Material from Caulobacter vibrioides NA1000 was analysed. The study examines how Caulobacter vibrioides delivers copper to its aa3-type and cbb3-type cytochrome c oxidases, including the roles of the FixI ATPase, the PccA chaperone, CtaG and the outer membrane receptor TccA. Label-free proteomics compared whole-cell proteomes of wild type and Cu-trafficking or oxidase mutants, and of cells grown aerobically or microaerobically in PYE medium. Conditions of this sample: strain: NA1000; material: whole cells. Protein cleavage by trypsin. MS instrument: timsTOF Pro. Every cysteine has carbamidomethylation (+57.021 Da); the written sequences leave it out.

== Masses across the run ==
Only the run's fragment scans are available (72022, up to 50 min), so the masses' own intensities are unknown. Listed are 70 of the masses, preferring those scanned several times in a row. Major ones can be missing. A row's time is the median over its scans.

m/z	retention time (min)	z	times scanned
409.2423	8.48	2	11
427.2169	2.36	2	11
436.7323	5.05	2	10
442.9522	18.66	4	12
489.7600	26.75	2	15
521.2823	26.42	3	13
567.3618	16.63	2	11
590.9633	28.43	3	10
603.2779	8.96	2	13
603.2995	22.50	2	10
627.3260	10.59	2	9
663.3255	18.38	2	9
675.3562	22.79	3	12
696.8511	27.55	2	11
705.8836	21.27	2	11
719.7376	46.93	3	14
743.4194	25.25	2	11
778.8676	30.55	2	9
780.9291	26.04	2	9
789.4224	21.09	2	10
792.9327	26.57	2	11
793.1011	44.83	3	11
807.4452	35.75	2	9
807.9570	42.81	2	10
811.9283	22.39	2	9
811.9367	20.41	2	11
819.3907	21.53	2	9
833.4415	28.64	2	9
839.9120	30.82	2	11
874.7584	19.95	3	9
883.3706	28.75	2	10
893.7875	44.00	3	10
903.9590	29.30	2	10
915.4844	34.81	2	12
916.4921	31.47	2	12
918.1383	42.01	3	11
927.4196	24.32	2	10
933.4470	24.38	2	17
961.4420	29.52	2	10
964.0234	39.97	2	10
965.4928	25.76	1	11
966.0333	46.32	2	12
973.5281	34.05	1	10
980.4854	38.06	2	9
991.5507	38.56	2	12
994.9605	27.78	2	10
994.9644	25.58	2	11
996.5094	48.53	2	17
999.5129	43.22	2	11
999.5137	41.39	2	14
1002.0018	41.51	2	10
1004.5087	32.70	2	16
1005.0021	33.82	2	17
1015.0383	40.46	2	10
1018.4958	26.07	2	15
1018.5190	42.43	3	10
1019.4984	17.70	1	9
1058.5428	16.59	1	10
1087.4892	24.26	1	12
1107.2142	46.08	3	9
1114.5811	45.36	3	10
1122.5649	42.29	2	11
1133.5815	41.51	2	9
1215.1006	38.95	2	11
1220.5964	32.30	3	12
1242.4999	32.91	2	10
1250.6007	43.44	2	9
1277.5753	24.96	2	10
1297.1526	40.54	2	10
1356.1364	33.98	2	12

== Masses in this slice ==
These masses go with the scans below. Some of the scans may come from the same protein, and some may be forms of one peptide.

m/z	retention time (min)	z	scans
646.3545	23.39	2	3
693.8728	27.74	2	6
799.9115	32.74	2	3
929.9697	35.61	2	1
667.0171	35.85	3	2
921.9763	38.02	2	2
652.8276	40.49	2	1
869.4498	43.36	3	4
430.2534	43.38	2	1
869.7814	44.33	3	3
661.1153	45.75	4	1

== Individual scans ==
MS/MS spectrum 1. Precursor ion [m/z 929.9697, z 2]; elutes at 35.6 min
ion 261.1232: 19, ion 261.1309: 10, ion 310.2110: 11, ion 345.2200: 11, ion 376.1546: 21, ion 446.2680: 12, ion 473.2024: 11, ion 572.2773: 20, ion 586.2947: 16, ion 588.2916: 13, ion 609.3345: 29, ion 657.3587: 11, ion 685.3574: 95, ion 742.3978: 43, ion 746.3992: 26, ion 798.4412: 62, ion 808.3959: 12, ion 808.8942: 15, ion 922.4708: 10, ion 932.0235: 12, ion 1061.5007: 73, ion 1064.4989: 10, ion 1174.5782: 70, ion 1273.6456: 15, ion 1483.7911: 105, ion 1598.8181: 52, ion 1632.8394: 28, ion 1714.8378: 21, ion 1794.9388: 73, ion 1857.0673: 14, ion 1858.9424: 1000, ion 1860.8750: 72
Possible sequences:
- IM[Oxidation]DPLVIGEEHYTVAR (prob. 99%)
Identified fragments: 261.1232 b2+ | 310.2110 int. PLV | 345.2200 y3+ | 376.1546 b3+ | 446.2680 y4+ | 473.2024 b4+ | 586.2947 b5+ | 609.3345 y5+ | 657.3587 a6+ | 685.3574 b6+ | 742.3978 y13++ | 746.3992 y6+ | 798.4412 b7+ | 1061.5007 y9+ | 1174.5782 y10+ | 1273.6456 y11+ | 1483.7911 y13+ | 1598.8181 y14+ | 1858.9424 precursor+

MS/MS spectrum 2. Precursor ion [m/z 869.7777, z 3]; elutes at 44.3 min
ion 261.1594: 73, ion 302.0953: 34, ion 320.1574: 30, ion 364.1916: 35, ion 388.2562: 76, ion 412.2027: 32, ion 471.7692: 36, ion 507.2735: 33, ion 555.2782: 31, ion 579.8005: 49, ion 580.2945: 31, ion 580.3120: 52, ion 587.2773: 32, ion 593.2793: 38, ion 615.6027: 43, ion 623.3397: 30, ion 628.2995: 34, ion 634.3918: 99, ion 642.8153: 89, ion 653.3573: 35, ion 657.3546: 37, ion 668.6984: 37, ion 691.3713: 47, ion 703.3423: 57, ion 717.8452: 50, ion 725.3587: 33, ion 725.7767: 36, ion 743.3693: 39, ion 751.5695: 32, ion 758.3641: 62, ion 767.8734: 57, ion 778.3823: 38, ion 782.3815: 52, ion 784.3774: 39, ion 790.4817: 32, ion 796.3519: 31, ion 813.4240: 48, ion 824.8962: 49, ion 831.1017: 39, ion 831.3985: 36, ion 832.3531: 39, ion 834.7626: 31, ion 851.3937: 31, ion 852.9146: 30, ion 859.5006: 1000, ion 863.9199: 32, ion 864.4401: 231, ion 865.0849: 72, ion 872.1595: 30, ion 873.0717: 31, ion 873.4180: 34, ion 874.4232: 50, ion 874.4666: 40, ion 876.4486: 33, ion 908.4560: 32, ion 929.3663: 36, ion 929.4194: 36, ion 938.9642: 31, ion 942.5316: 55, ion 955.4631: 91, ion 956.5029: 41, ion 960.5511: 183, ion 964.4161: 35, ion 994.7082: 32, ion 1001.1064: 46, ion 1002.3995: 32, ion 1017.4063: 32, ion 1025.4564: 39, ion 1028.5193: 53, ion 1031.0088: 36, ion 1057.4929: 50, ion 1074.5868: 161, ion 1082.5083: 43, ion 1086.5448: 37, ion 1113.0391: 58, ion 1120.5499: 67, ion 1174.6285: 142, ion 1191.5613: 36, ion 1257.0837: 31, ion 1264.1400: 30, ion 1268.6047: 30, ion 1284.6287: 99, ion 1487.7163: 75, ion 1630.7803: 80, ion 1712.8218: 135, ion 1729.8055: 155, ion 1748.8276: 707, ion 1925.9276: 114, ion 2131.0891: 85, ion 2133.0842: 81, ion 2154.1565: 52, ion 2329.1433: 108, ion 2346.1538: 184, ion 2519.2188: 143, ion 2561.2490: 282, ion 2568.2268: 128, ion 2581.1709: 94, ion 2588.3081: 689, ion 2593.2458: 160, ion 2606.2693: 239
Possible sequences:
- FLSQPFHVAEQFTNTPGAFVQLK selected as M+1 (prob. 85%)
Identified fragments: 261.1594 b2+ | 388.2562 y3+ | 471.7692 y9-H2O++ | 579.8005 y11-NH3++ | 634.3918 y5+ | 642.8153 b11++ | 653.3573 y12-NH3++ | 703.3423 b6-NH3+ | 758.3641 b13-NH3++ | 859.5006 y8+ | 874.4232 b15++ | 942.5316 y9-H2O+ | 956.5029 b8+ | 960.5511 y9+ | 1074.5868 y10+ | 1284.6287 b11+ | 1729.8055 b15-H2O+ | 2131.0891 y19+ | 2329.1433 b21-H2O+ | 2346.1538 y21+

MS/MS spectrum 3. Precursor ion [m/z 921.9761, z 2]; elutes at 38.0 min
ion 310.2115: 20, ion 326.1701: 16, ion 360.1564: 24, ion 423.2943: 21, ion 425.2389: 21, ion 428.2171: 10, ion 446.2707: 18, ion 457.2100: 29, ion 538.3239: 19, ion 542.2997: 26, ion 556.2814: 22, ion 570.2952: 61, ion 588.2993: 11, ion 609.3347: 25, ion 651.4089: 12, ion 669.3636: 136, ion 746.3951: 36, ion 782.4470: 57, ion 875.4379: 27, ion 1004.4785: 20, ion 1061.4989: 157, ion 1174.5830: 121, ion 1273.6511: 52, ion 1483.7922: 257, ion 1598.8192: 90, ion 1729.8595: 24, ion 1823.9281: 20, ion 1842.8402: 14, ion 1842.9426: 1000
Compared with scan 1, this peptide measures about 15.99 Da lighter. The peaks in common include that scan's y4+, y5+, y6+, y9+, y10+, y11+, y13+ and y14+. Moved by the same mass: scan 1's b4+ to 457.2100, b5+ to 570.2952, b6+ to 669.3636, b7+ to 782.4470.
Possible sequences:
- IMDPLVIGEEHYTVAR (prob. 99%)
Identified fragments: 310.2115 int. PLV | 326.1701 int. DPL | 360.1564 b3+ | 423.2943 int. PLVI | 425.2389 int. DPLV | 446.2707 y4+ | 457.2100 b4+ | 542.2997 a5+ | 570.2952 b5+ | 609.3347 y5+ | 669.3636 b6+ | 746.3951 y6+ | 782.4470 b7+ | 875.4379 y7+ | 1004.4785 y8+ | 1061.4989 y9+ | 1174.5830 y10+ | 1273.6511 y11+ | 1483.7922 y13+ | 1598.8192 y14+ | 1729.8595 y15+ | 1842.9426 precursor+

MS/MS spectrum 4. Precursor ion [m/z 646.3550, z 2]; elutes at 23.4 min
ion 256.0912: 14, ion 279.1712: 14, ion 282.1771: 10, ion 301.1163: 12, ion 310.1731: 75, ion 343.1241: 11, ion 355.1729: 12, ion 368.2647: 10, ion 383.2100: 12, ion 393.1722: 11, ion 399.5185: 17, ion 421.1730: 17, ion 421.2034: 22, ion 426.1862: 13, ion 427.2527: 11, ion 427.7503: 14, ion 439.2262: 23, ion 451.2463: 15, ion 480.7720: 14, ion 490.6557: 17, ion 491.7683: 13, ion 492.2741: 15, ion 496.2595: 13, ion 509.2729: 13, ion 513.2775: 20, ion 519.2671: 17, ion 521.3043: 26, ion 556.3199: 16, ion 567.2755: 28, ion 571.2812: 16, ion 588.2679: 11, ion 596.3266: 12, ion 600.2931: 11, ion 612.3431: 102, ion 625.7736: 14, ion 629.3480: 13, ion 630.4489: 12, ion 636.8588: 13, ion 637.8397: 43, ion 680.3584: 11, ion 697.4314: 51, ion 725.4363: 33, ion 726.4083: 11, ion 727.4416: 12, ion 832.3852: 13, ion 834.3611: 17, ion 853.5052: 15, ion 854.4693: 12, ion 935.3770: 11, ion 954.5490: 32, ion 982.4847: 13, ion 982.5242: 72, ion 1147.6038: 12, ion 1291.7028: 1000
Possible sequences:
- RVQEVLQ[Deamidated]QYK (prob. 85%)
- RVQEVLQQ[Deamidated]YK (prob. 10%)
The site of the modification is ambiguous.
Identified fragments under the best match: 310.1731 y2+ | 421.1730 int. Q[Deamidated]QY | 421.2034 y3-NH3+ | 491.7683 b8++ | 492.2741 b8++ iso1 | 513.2775 b4+ | 567.2755 y4+ | 612.3431 b5+ | 637.8397 precursor-NH3++ | 680.3584 y5+ | 697.4314 a6+ | 725.4363 b6+ | 854.4693 b7+ | 982.5242 b8+ | 1291.7028 precursor+

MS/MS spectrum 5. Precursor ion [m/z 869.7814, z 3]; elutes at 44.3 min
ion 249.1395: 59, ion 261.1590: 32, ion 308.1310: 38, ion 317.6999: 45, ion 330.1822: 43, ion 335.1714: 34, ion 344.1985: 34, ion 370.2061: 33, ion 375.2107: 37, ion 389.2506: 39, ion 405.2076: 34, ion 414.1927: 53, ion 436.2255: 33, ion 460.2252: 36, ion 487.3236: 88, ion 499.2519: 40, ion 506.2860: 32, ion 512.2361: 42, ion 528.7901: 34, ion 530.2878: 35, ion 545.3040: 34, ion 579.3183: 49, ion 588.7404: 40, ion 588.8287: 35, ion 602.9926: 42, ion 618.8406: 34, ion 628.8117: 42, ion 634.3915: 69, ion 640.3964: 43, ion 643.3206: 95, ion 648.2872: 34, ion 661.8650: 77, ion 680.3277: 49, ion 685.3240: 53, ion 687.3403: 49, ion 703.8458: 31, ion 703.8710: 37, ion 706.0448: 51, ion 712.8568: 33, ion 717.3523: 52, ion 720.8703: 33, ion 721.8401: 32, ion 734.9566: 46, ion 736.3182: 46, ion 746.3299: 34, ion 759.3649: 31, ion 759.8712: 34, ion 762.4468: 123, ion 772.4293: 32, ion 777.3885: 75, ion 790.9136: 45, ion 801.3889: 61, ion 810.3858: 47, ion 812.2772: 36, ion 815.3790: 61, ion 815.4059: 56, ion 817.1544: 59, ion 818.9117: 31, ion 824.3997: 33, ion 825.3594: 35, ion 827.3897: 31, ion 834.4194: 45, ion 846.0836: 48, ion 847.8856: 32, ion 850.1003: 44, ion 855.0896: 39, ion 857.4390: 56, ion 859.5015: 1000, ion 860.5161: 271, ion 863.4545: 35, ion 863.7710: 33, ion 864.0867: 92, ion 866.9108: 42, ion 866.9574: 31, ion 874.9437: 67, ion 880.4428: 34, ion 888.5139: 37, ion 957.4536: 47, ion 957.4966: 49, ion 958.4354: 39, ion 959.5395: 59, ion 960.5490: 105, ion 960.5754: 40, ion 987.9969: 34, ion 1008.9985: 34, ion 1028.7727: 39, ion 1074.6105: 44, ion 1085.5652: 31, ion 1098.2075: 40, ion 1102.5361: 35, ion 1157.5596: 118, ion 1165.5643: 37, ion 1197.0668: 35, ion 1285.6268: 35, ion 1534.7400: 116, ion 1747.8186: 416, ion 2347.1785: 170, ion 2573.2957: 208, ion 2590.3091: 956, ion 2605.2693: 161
Possible sequences:
- FLSQ[Deamidated]PFHVAEQFTNTPGAFVQLK (prob. 65%)
- FLSQPFHVAEQ[Deamidated]FTNTPGAFVQLK (prob. 5%)
The site of the modification is ambiguous.
Identified fragments under the best match: 261.1590 b2+ | 317.6999 y5++ | 330.1822 b3-H2O+ | 487.3236 y4+ | 528.7901 y10-H2O++ | 579.3183 y11-H2O++ | 634.3915 y5+ | 643.3206 b11++ | 661.8650 y12++ | 762.4468 y7+ | 815.3790 b14-H2O++ | 824.3997 b14++ | 859.5015 y8+ | 863.7710 precursor-H2O+++ | 866.9574 y16-NH3++ | 957.4966 b8+ | 960.5490 y9+ | 1008.9985 y18-NH3++ | 1074.6105 y10+ | 1157.5596 b10+ | 1165.5643 b21-H2O++ | 1285.6268 b11+ | 2347.1785 y21+

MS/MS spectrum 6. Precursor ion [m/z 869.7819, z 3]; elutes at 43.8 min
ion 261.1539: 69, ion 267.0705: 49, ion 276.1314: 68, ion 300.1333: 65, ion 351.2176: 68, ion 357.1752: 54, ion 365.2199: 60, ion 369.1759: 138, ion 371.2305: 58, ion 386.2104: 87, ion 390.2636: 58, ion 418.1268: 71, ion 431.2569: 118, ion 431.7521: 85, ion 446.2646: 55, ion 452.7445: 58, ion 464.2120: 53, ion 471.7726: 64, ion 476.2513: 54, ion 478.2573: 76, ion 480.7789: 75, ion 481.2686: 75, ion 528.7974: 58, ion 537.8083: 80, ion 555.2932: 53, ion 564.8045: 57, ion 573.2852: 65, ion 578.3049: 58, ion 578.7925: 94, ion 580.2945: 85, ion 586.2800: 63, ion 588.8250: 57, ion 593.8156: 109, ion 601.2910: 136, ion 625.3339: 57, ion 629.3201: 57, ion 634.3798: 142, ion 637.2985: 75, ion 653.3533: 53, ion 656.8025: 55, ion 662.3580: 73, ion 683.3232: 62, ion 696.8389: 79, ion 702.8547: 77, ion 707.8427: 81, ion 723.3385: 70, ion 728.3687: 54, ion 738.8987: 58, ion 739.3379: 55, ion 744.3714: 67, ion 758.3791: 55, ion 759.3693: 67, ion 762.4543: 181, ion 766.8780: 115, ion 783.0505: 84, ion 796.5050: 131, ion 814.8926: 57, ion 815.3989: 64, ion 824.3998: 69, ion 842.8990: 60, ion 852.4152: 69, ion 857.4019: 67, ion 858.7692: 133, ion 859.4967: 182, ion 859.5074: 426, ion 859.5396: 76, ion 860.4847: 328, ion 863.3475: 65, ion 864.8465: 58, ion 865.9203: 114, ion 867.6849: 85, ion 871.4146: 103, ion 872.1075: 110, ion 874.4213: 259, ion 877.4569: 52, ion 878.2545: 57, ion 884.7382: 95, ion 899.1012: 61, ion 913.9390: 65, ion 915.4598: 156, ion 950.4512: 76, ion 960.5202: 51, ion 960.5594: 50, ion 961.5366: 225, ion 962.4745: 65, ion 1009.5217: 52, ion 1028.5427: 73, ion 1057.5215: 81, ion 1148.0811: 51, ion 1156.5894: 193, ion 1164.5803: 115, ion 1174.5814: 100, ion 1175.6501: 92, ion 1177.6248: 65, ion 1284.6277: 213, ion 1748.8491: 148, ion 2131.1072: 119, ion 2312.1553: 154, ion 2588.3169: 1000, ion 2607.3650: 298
Possible sequences:
- FLSQPFHVAEQFTNTPGAFVQLK selected as M+1 (prob. 85%)
Identified fragments: 371.2305 y3-NH3+ | 464.2120 int. FTNT | 471.7726 y9-H2O++ | 476.2513 b4+ | 480.7789 y9++ | 528.7974 y10-H2O++ | 537.8083 y10++ | 555.2932 b5-H2O+ | 578.7925 b10++ | 634.3798 y5+ | 653.3533 y12-NH3++ | 707.8427 b12-NH3++ | 758.3791 b13-NH3++ | 762.4543 y7+ | 766.8780 b13++ | 814.8926 b14-H2O++ | 815.3989 b14-NH3++ | 859.5074 y8+ | 865.9203 b15-NH3++ | 874.4213 b15++ | 913.9390 b16-H2O++ | 960.5594 y9+ | 1009.5217 b9-H2O+ | 1057.5215 y19-NH3++ | 1156.5894 b10+ | 1164.5803 y21-H2O++ | 1175.6501 y11+ | 1284.6277 b11+ | 2131.1072 y19+

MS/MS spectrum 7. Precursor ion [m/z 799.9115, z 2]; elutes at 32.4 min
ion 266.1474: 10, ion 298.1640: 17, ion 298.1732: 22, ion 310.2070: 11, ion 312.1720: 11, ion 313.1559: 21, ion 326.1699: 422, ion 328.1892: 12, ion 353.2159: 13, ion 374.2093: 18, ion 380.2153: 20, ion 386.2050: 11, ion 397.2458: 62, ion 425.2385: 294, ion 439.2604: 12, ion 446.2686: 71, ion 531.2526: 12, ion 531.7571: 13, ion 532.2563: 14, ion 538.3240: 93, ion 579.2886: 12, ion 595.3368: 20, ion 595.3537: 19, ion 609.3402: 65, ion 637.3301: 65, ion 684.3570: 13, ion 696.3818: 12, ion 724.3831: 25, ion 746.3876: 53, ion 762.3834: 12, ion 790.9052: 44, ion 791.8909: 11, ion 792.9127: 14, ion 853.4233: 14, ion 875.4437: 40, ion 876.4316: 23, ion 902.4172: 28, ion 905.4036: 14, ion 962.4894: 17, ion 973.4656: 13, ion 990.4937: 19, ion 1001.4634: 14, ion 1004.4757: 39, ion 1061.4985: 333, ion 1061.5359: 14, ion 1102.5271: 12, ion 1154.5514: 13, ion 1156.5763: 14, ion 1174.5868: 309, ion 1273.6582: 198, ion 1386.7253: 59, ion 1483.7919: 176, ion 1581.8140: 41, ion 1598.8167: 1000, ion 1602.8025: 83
Against scan 3, this peptide measures about 244.13 Da lighter. Shared peaks include scan 3's y5+, y6+, y7+, y8+, y9+, y10+, y11+ and y13+. Shifted by that mass: scan 3's b5+ to 326.1699 (b3+ here), b6+ to 425.2385 (b4+ here), b7+ to 538.3240 (b5+ here).
Possible sequences:
- DPLVIGEEHYTVAR (prob. 99%)
Identified fragments: 298.1732 a3+ | 326.1699 b3+ | 397.2458 a4+ | 425.2385 b4+ | 446.2686 y4+ | 531.2526 y9++ | 531.7571 y9++ iso1 | 532.2563 y9++ iso2 | 538.3240 b5+ | 579.2886 y10-NH3++ | 595.3368 b6+ | 609.3402 y5+ | 637.3301 y11++ | 724.3831 b7+ | 746.3876 y6+ | 790.9052 precursor-H2O++ | 853.4233 b8+ | 875.4437 y7+ | 962.4894 a9+ | 990.4937 b9+ | 1004.4757 y8+ | 1061.4985 y9+ | 1156.5763 y10-H2O+ | 1174.5868 y10+ | 1273.6582 y11+ | 1386.7253 y12+ | 1483.7919 y13+ | 1598.8167 precursor+

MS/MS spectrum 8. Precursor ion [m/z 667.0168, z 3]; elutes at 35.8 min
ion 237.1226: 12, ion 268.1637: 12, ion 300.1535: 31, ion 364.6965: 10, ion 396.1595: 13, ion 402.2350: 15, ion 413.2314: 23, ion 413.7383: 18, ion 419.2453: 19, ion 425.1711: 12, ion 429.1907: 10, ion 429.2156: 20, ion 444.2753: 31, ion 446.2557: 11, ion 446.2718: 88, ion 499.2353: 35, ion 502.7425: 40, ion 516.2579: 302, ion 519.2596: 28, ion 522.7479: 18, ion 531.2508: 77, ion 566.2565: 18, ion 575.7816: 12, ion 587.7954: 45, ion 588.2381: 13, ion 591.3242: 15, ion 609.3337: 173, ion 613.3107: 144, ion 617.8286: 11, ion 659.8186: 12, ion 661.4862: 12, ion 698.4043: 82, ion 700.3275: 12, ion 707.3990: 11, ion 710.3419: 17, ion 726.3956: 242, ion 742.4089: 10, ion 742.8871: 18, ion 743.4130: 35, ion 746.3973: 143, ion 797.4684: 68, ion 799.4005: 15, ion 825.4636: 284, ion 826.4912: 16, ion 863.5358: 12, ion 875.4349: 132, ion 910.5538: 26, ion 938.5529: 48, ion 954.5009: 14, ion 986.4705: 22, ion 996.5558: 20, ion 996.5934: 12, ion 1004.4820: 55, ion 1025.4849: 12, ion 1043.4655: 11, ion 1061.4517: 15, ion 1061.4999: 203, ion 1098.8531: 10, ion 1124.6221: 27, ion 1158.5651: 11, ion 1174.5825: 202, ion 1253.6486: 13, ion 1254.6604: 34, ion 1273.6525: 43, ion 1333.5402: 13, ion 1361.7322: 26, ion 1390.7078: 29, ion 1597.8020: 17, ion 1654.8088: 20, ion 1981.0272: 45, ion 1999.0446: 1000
Against scan 3, this peptide measures about 156.09 Da heavier. Recurring here: scan 3's y4+, y5+, y6+, y7+, y8+, y9+, y10+ and y11+. Moved by the same mass: scan 3's b3+ to 516.2579 (b4+ here), b4+ to 613.3107 (b5+ here), b5+ to 726.3956 (b6+ here), b6+ to 825.4636 (b7+ here), b7+ to 938.5529 (b8+ here).
Possible sequences:
- RIMDPLVIGEEHYTVAR (prob. 99%)
Identified fragments: 300.1535 int. IGE | 364.6965 y6-H2O++ | 413.2314 b7++ | 429.2156 y7-H2O++ | 446.2718 y4+ | 499.2353 b4-NH3+ | 502.7425 y8++ | 516.2579 b4+ | 531.2508 y9++ | 587.7954 y10++ | 591.3242 y5-H2O+ | 609.3337 y5+ | 613.3107 b5+ | 698.4043 a6+ | 726.3956 b6+ | 746.3973 y6+ | 797.4684 a7+ | 825.4636 b7+ | 875.4349 y7+ | 910.5538 a8+ | 938.5529 b8+ | 986.4705 y8-H2O+ | 1004.4820 y8+ | 1061.4999 y9+ | 1124.6221 b10+ | 1174.5825 y10+ | 1253.6486 b11+ | 1273.6525 y11+ | 1390.7078 b12+ | 1654.8088 b14+ | 1999.0446 precursor+

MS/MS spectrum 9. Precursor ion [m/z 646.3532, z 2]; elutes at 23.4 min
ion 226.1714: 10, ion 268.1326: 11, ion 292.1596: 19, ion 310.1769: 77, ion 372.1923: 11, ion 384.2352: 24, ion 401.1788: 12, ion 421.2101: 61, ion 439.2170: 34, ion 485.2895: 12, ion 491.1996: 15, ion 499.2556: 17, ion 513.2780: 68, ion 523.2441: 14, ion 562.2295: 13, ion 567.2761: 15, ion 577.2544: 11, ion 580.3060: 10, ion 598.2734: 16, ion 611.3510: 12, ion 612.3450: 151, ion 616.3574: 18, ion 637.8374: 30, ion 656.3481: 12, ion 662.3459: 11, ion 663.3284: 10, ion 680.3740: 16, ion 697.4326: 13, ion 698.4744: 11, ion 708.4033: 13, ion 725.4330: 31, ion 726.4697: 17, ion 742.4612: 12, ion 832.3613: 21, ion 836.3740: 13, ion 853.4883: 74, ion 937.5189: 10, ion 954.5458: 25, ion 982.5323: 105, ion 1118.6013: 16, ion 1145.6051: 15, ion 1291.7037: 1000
Same precursor as scan 4 and at about the same time. A modification may sit on another residue here, which would move the fragments between the two sites. The peaks in common include scan 4's b4+, b5+, b6+, b8+, y2+ and y4+.
Possible sequences:
- RVQEVLQQ[Deamidated]YK (prob. 99%)
Identified fragments: 310.1769 y2+ | 384.2352 b3+ | 421.2101 y3-H2O+ | 439.2170 y3+ | 513.2780 b4+ | 567.2761 y4+ | 612.3450 b5+ | 637.8374 precursor-NH3++ | 663.3284 y5-NH3+ | 697.4326 a6+ | 708.4033 b6-NH3+ | 725.4330 b6+ | 853.4883 b7+ | 982.5323 b8+ | 1145.6051 b9+ | 1291.7037 precursor+

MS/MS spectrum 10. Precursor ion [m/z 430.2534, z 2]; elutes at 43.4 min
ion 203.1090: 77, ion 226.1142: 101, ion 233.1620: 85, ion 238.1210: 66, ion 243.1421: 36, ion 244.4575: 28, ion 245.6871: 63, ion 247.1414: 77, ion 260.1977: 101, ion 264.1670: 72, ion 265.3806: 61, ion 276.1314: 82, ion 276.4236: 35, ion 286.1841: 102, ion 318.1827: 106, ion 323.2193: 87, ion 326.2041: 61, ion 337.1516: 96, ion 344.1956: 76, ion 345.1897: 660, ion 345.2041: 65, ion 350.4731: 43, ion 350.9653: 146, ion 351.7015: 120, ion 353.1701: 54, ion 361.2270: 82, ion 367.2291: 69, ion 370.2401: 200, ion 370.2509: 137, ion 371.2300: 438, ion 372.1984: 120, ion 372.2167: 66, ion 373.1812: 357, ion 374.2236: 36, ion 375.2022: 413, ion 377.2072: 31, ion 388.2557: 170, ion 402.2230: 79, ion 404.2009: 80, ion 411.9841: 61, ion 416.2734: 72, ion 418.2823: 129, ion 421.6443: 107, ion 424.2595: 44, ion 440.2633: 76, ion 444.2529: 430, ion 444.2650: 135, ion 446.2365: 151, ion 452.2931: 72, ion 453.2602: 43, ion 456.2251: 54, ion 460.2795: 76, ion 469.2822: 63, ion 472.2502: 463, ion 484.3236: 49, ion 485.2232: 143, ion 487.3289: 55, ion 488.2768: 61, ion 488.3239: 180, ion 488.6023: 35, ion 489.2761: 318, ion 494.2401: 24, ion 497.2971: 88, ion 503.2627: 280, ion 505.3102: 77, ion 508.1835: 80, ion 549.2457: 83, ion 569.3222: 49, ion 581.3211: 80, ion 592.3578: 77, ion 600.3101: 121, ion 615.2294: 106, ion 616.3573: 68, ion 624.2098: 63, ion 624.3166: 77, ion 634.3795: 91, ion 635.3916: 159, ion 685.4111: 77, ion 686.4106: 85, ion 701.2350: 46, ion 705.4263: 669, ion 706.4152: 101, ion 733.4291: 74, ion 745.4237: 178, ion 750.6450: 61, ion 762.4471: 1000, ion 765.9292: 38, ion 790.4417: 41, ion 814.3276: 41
Possible sequences:
- PGAFVQLK (prob. 98%)
Identified fragments: 226.1142 b3+ | 260.1977 y2+ | 276.1314 int. GAF | 345.1897 a4+ | 370.2401 y3-H2O+ | 371.2300 y3-NH3+ | 373.1812 b4+ | 375.2022 int. FVQ | 388.2557 y3+ | 446.2365 int. AFVQ | 472.2502 b5+ | 487.3289 y4+ | 600.3101 b6+ | 705.4263 y6+ | 745.4237 y7-NH3+ | 762.4471 y7+

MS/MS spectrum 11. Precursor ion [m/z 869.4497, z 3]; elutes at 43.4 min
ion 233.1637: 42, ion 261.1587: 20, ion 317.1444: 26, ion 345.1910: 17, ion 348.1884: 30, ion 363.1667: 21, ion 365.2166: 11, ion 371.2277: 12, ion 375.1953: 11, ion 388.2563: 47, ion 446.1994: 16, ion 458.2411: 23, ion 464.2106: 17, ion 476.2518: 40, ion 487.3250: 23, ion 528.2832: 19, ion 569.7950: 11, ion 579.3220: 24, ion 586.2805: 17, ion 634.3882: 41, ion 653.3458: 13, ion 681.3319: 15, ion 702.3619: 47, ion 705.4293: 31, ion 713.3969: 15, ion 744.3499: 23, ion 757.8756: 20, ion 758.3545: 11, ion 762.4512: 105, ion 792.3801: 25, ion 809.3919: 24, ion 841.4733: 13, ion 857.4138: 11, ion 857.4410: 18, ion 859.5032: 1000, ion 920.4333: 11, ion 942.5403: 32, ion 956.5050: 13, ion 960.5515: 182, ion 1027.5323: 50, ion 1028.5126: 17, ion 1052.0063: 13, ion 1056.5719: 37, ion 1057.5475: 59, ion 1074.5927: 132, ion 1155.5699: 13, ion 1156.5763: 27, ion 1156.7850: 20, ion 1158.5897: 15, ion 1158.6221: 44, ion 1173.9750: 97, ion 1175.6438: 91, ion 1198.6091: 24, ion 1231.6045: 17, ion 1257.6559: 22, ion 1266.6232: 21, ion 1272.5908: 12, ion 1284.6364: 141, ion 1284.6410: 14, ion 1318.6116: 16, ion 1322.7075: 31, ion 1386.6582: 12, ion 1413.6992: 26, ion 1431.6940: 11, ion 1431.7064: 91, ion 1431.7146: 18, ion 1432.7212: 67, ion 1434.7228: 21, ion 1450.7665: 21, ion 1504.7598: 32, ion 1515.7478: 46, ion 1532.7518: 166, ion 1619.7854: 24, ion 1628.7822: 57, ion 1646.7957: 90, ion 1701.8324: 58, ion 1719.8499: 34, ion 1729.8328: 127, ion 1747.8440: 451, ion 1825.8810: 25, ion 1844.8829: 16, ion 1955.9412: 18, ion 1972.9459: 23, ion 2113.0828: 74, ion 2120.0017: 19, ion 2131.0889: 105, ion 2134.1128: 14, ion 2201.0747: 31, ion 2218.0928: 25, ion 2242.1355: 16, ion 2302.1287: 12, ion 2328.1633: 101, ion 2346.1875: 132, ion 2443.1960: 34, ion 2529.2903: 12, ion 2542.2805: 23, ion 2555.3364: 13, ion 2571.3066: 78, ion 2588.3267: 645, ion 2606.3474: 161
Relative to scan 10, the neutral mass is about 1746.84 Da heavier. Shared peaks include that scan's y3+, y4+, y6+ and y7+. Shifted by that mass: scan 10's b3+ to 1972.9459 (b18+ here), b4+ to 2120.0017 (b19+ here).
Possible sequences:
- FLSQPFHVAEQFTNTPGAFVQLK (prob. 99%)
Identified fragments: 233.1637 a2+ | 261.1587 b2+ | 317.1444 int. TNT | 348.1884 b3+ | 363.1667 int. FTN | 371.2277 y3-NH3+ | 388.2563 y3+ | 458.2411 b4-H2O+ | 464.2106 int. FTNT | 476.2518 b4+ | 487.3250 y4+ | 569.7950 b10-H2O++ | 579.3220 y11-H2O++ | 634.3882 y5+ | 653.3458 y12-NH3++ | 681.3319 int. PFHVAE | 702.3619 b6-H2O+ | 705.4293 y6+ | 757.8756 b13-H2O++ | 762.4512 y7+ | 857.4410 b7+ | 859.5032 y8+ | 942.5403 y9-H2O+ | 956.5050 b8+ | 960.5515 y9+ | 1027.5323 b9+ | 1052.0063 b19-NH3++ | 1056.5719 y10-H2O+ | 1074.5927 y10+ | 1156.5763 b10+ | 1158.6221 y11-NH3+ | 1175.6438 y11+ | 1266.6232 b11-H2O+ | 1284.6364 b11+ | 1322.7075 y12+ | 1413.6992 b12-H2O+ | 1431.7064 b12+ | 1432.7212 b12+ iso1 | 1450.7665 y13+ | 1504.7598 a13+ | 1532.7518 b13+ | 1628.7822 b14-H2O+ | 1646.7957 b14+ | 1719.8499 a15+ | 1729.8328 b15-H2O+ | 1747.8440 b15+ | 1844.8829 b16+ | 1955.9412 b18-NH3+ | 1972.9459 b18+ | 2113.0828 y19-H2O+ | 2120.0017 b19+ | 2131.0889 y19+ | 2201.0747 b20-H2O+ | 2242.1355 y20-NH3+ | 2328.1633 y21-H2O+ | 2346.1875 y21+ | 2443.1960 b22-NH3+ | 2606.3474 precursor+

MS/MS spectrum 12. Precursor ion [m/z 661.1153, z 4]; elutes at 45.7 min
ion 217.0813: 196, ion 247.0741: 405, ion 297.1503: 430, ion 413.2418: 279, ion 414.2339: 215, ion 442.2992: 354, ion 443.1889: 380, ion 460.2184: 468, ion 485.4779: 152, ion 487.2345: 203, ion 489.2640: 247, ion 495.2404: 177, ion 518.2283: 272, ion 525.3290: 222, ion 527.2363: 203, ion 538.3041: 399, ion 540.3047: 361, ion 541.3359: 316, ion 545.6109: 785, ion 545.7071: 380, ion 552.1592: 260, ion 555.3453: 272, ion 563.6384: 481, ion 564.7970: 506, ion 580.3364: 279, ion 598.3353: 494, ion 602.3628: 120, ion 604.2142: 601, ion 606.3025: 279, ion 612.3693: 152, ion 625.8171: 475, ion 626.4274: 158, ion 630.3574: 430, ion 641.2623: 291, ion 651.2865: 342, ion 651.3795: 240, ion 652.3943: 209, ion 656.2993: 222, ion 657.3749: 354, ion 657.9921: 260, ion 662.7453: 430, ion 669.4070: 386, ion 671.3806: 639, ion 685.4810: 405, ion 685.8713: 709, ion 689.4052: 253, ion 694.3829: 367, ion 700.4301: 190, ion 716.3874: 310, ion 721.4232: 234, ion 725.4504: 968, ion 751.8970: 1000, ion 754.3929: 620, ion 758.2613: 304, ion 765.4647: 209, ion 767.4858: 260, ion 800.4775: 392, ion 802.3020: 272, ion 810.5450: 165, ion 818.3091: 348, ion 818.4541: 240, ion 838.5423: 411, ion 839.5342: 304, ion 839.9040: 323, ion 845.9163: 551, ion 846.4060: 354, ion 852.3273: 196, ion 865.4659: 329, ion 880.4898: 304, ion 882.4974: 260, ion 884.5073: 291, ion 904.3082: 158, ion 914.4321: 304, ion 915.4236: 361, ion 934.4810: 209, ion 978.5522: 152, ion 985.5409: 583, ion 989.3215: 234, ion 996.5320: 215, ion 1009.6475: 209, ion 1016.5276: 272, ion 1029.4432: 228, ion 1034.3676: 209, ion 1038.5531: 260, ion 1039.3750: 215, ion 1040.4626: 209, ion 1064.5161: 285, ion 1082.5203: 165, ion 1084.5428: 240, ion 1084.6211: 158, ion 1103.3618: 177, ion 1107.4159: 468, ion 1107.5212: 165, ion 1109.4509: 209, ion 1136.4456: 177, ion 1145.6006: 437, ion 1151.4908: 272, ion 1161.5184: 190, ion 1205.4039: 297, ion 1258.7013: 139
Possible sequences:
- ALKDIIAILGMDELSEEDKLVVAR (prob. 90%)
Identified fragments: 541.3359 b5+ | 564.7970 y10-NH3++ | 685.4810 y6+ | 685.8713 y12-NH3++ | 694.3829 y12++ | 725.4504 b7+ | 751.8970 y13++ | 810.5450 a8+ | 838.5423 b8+ | 845.9163 y15++ | 1145.6006 y10+ | 1258.7013 y11+

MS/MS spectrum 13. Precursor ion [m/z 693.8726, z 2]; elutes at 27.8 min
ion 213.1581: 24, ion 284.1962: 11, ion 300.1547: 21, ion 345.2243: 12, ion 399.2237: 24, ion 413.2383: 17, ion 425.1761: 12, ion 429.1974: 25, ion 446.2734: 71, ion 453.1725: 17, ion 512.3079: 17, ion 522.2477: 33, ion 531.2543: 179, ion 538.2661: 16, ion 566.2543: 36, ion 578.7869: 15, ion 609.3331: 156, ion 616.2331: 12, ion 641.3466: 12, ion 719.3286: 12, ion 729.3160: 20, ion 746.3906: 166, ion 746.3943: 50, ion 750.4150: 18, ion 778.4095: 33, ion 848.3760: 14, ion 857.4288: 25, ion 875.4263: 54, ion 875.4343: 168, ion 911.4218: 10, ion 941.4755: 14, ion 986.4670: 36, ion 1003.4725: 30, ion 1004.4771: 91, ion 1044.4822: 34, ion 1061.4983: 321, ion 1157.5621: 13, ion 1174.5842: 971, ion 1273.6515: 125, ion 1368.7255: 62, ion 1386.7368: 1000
Compared with scan 7, this peptide measures about 212.08 Da lighter. The peaks in common include that scan's y5+, y6+, y7+, y8+, y9+, y9++, y10+ and y11+. Moved by the same mass: scan 7's b4+ to 213.1581 (b2+ here), b7+ to 512.3079 (b5+ here), b8+ to 641.3466 (b6+ here), b9+ to 778.4095 (b7+ here).
Possible sequences:
- LVIGEEHYTVAR (prob. 99%)
Identified fragments: 213.1581 b2+ | 300.1547 int. IGE | 345.2243 y3+ | 399.2237 int. VIGE | 429.1974 int. IGEE | 446.2734 y4+ | 453.1725 int. GEEH | 512.3079 b5+ | 522.2477 y9-H2O++ | 531.2543 y9++ | 578.7869 y10-H2O++ | 609.3331 y5+ | 641.3466 b6+ | 746.3943 y6+ | 750.4150 a7+ | 778.4095 b7+ | 857.4288 y7-H2O+ | 875.4343 y7+ | 941.4755 b8+ | 986.4670 y8-H2O+ | 1004.4771 y8+ | 1044.4822 y9-NH3+ | 1061.4983 y9+ | 1157.5621 y10-NH3+ | 1174.5842 y10+ | 1273.6515 y11+ | 1386.7368 precursor+

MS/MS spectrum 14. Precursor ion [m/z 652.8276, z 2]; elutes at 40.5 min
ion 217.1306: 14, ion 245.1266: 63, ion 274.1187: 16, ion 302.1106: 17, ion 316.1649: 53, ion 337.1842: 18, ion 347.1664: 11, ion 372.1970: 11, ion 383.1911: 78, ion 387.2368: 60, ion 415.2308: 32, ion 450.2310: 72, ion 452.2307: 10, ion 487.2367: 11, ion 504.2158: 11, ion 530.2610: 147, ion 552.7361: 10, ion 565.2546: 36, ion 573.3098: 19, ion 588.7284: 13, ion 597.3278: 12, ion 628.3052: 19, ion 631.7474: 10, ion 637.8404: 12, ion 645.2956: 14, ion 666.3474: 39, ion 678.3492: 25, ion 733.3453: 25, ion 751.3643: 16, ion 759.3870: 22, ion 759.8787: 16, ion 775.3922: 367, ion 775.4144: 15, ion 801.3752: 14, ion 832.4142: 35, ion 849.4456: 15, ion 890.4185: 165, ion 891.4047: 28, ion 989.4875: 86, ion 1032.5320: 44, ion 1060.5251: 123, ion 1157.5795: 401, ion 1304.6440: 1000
Possible sequences:
- FPAVDPLDSTSR (prob. 99%)
Identified fragments: 217.1306 a2+ | 245.1266 b2+ | 316.1649 b3+ | 383.1911 int. PAVD | 387.2368 a4+ | 415.2308 b4+ | 450.2310 y4+ | 530.2610 b5+ | 565.2546 y5+ | 678.3492 y6+ | 775.3922 y7+ | 890.4185 y8+ | 989.4875 y9+ | 1060.5251 y10+ | 1157.5795 y11+ | 1304.6440 precursor+

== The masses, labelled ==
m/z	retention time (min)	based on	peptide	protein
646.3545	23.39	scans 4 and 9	RVQEVLQQ[Deamidated]YK	atpD
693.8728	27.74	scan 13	LVIGEEHYTVAR	atpD
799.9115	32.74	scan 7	DPLVIGEEHYTVAR	atpD
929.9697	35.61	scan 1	IM[Oxidation]DPLVIGEEHYTVAR	atpD
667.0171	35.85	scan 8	RIMDPLVIGEEHYTVAR	atpD
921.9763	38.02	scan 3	IMDPLVIGEEHYTVAR	atpD
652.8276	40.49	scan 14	FPAVDPLDSTSR	atpD
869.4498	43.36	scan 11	FLSQPFHVAEQFTNTPGAFVQLK	atpD
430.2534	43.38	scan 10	PGAFVQLK	atpD
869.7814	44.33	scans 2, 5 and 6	FLSQPFHVAEQFTNTPGAFVQLK selected as M+1	atpD
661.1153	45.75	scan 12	ALKDIIAILGMDELSEEDKLVVAR	atpD

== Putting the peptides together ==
- Scans 1, 2, 3, 4, 6, 7, 8, 9, 10, 11, 12, 13 and 14: 9 peptides of ATP synthase subunit beta (atpD, Q9A2V9). These scans cover residues 407-468 and 475-497 of its 539 residues. Scan 5 may belong here too.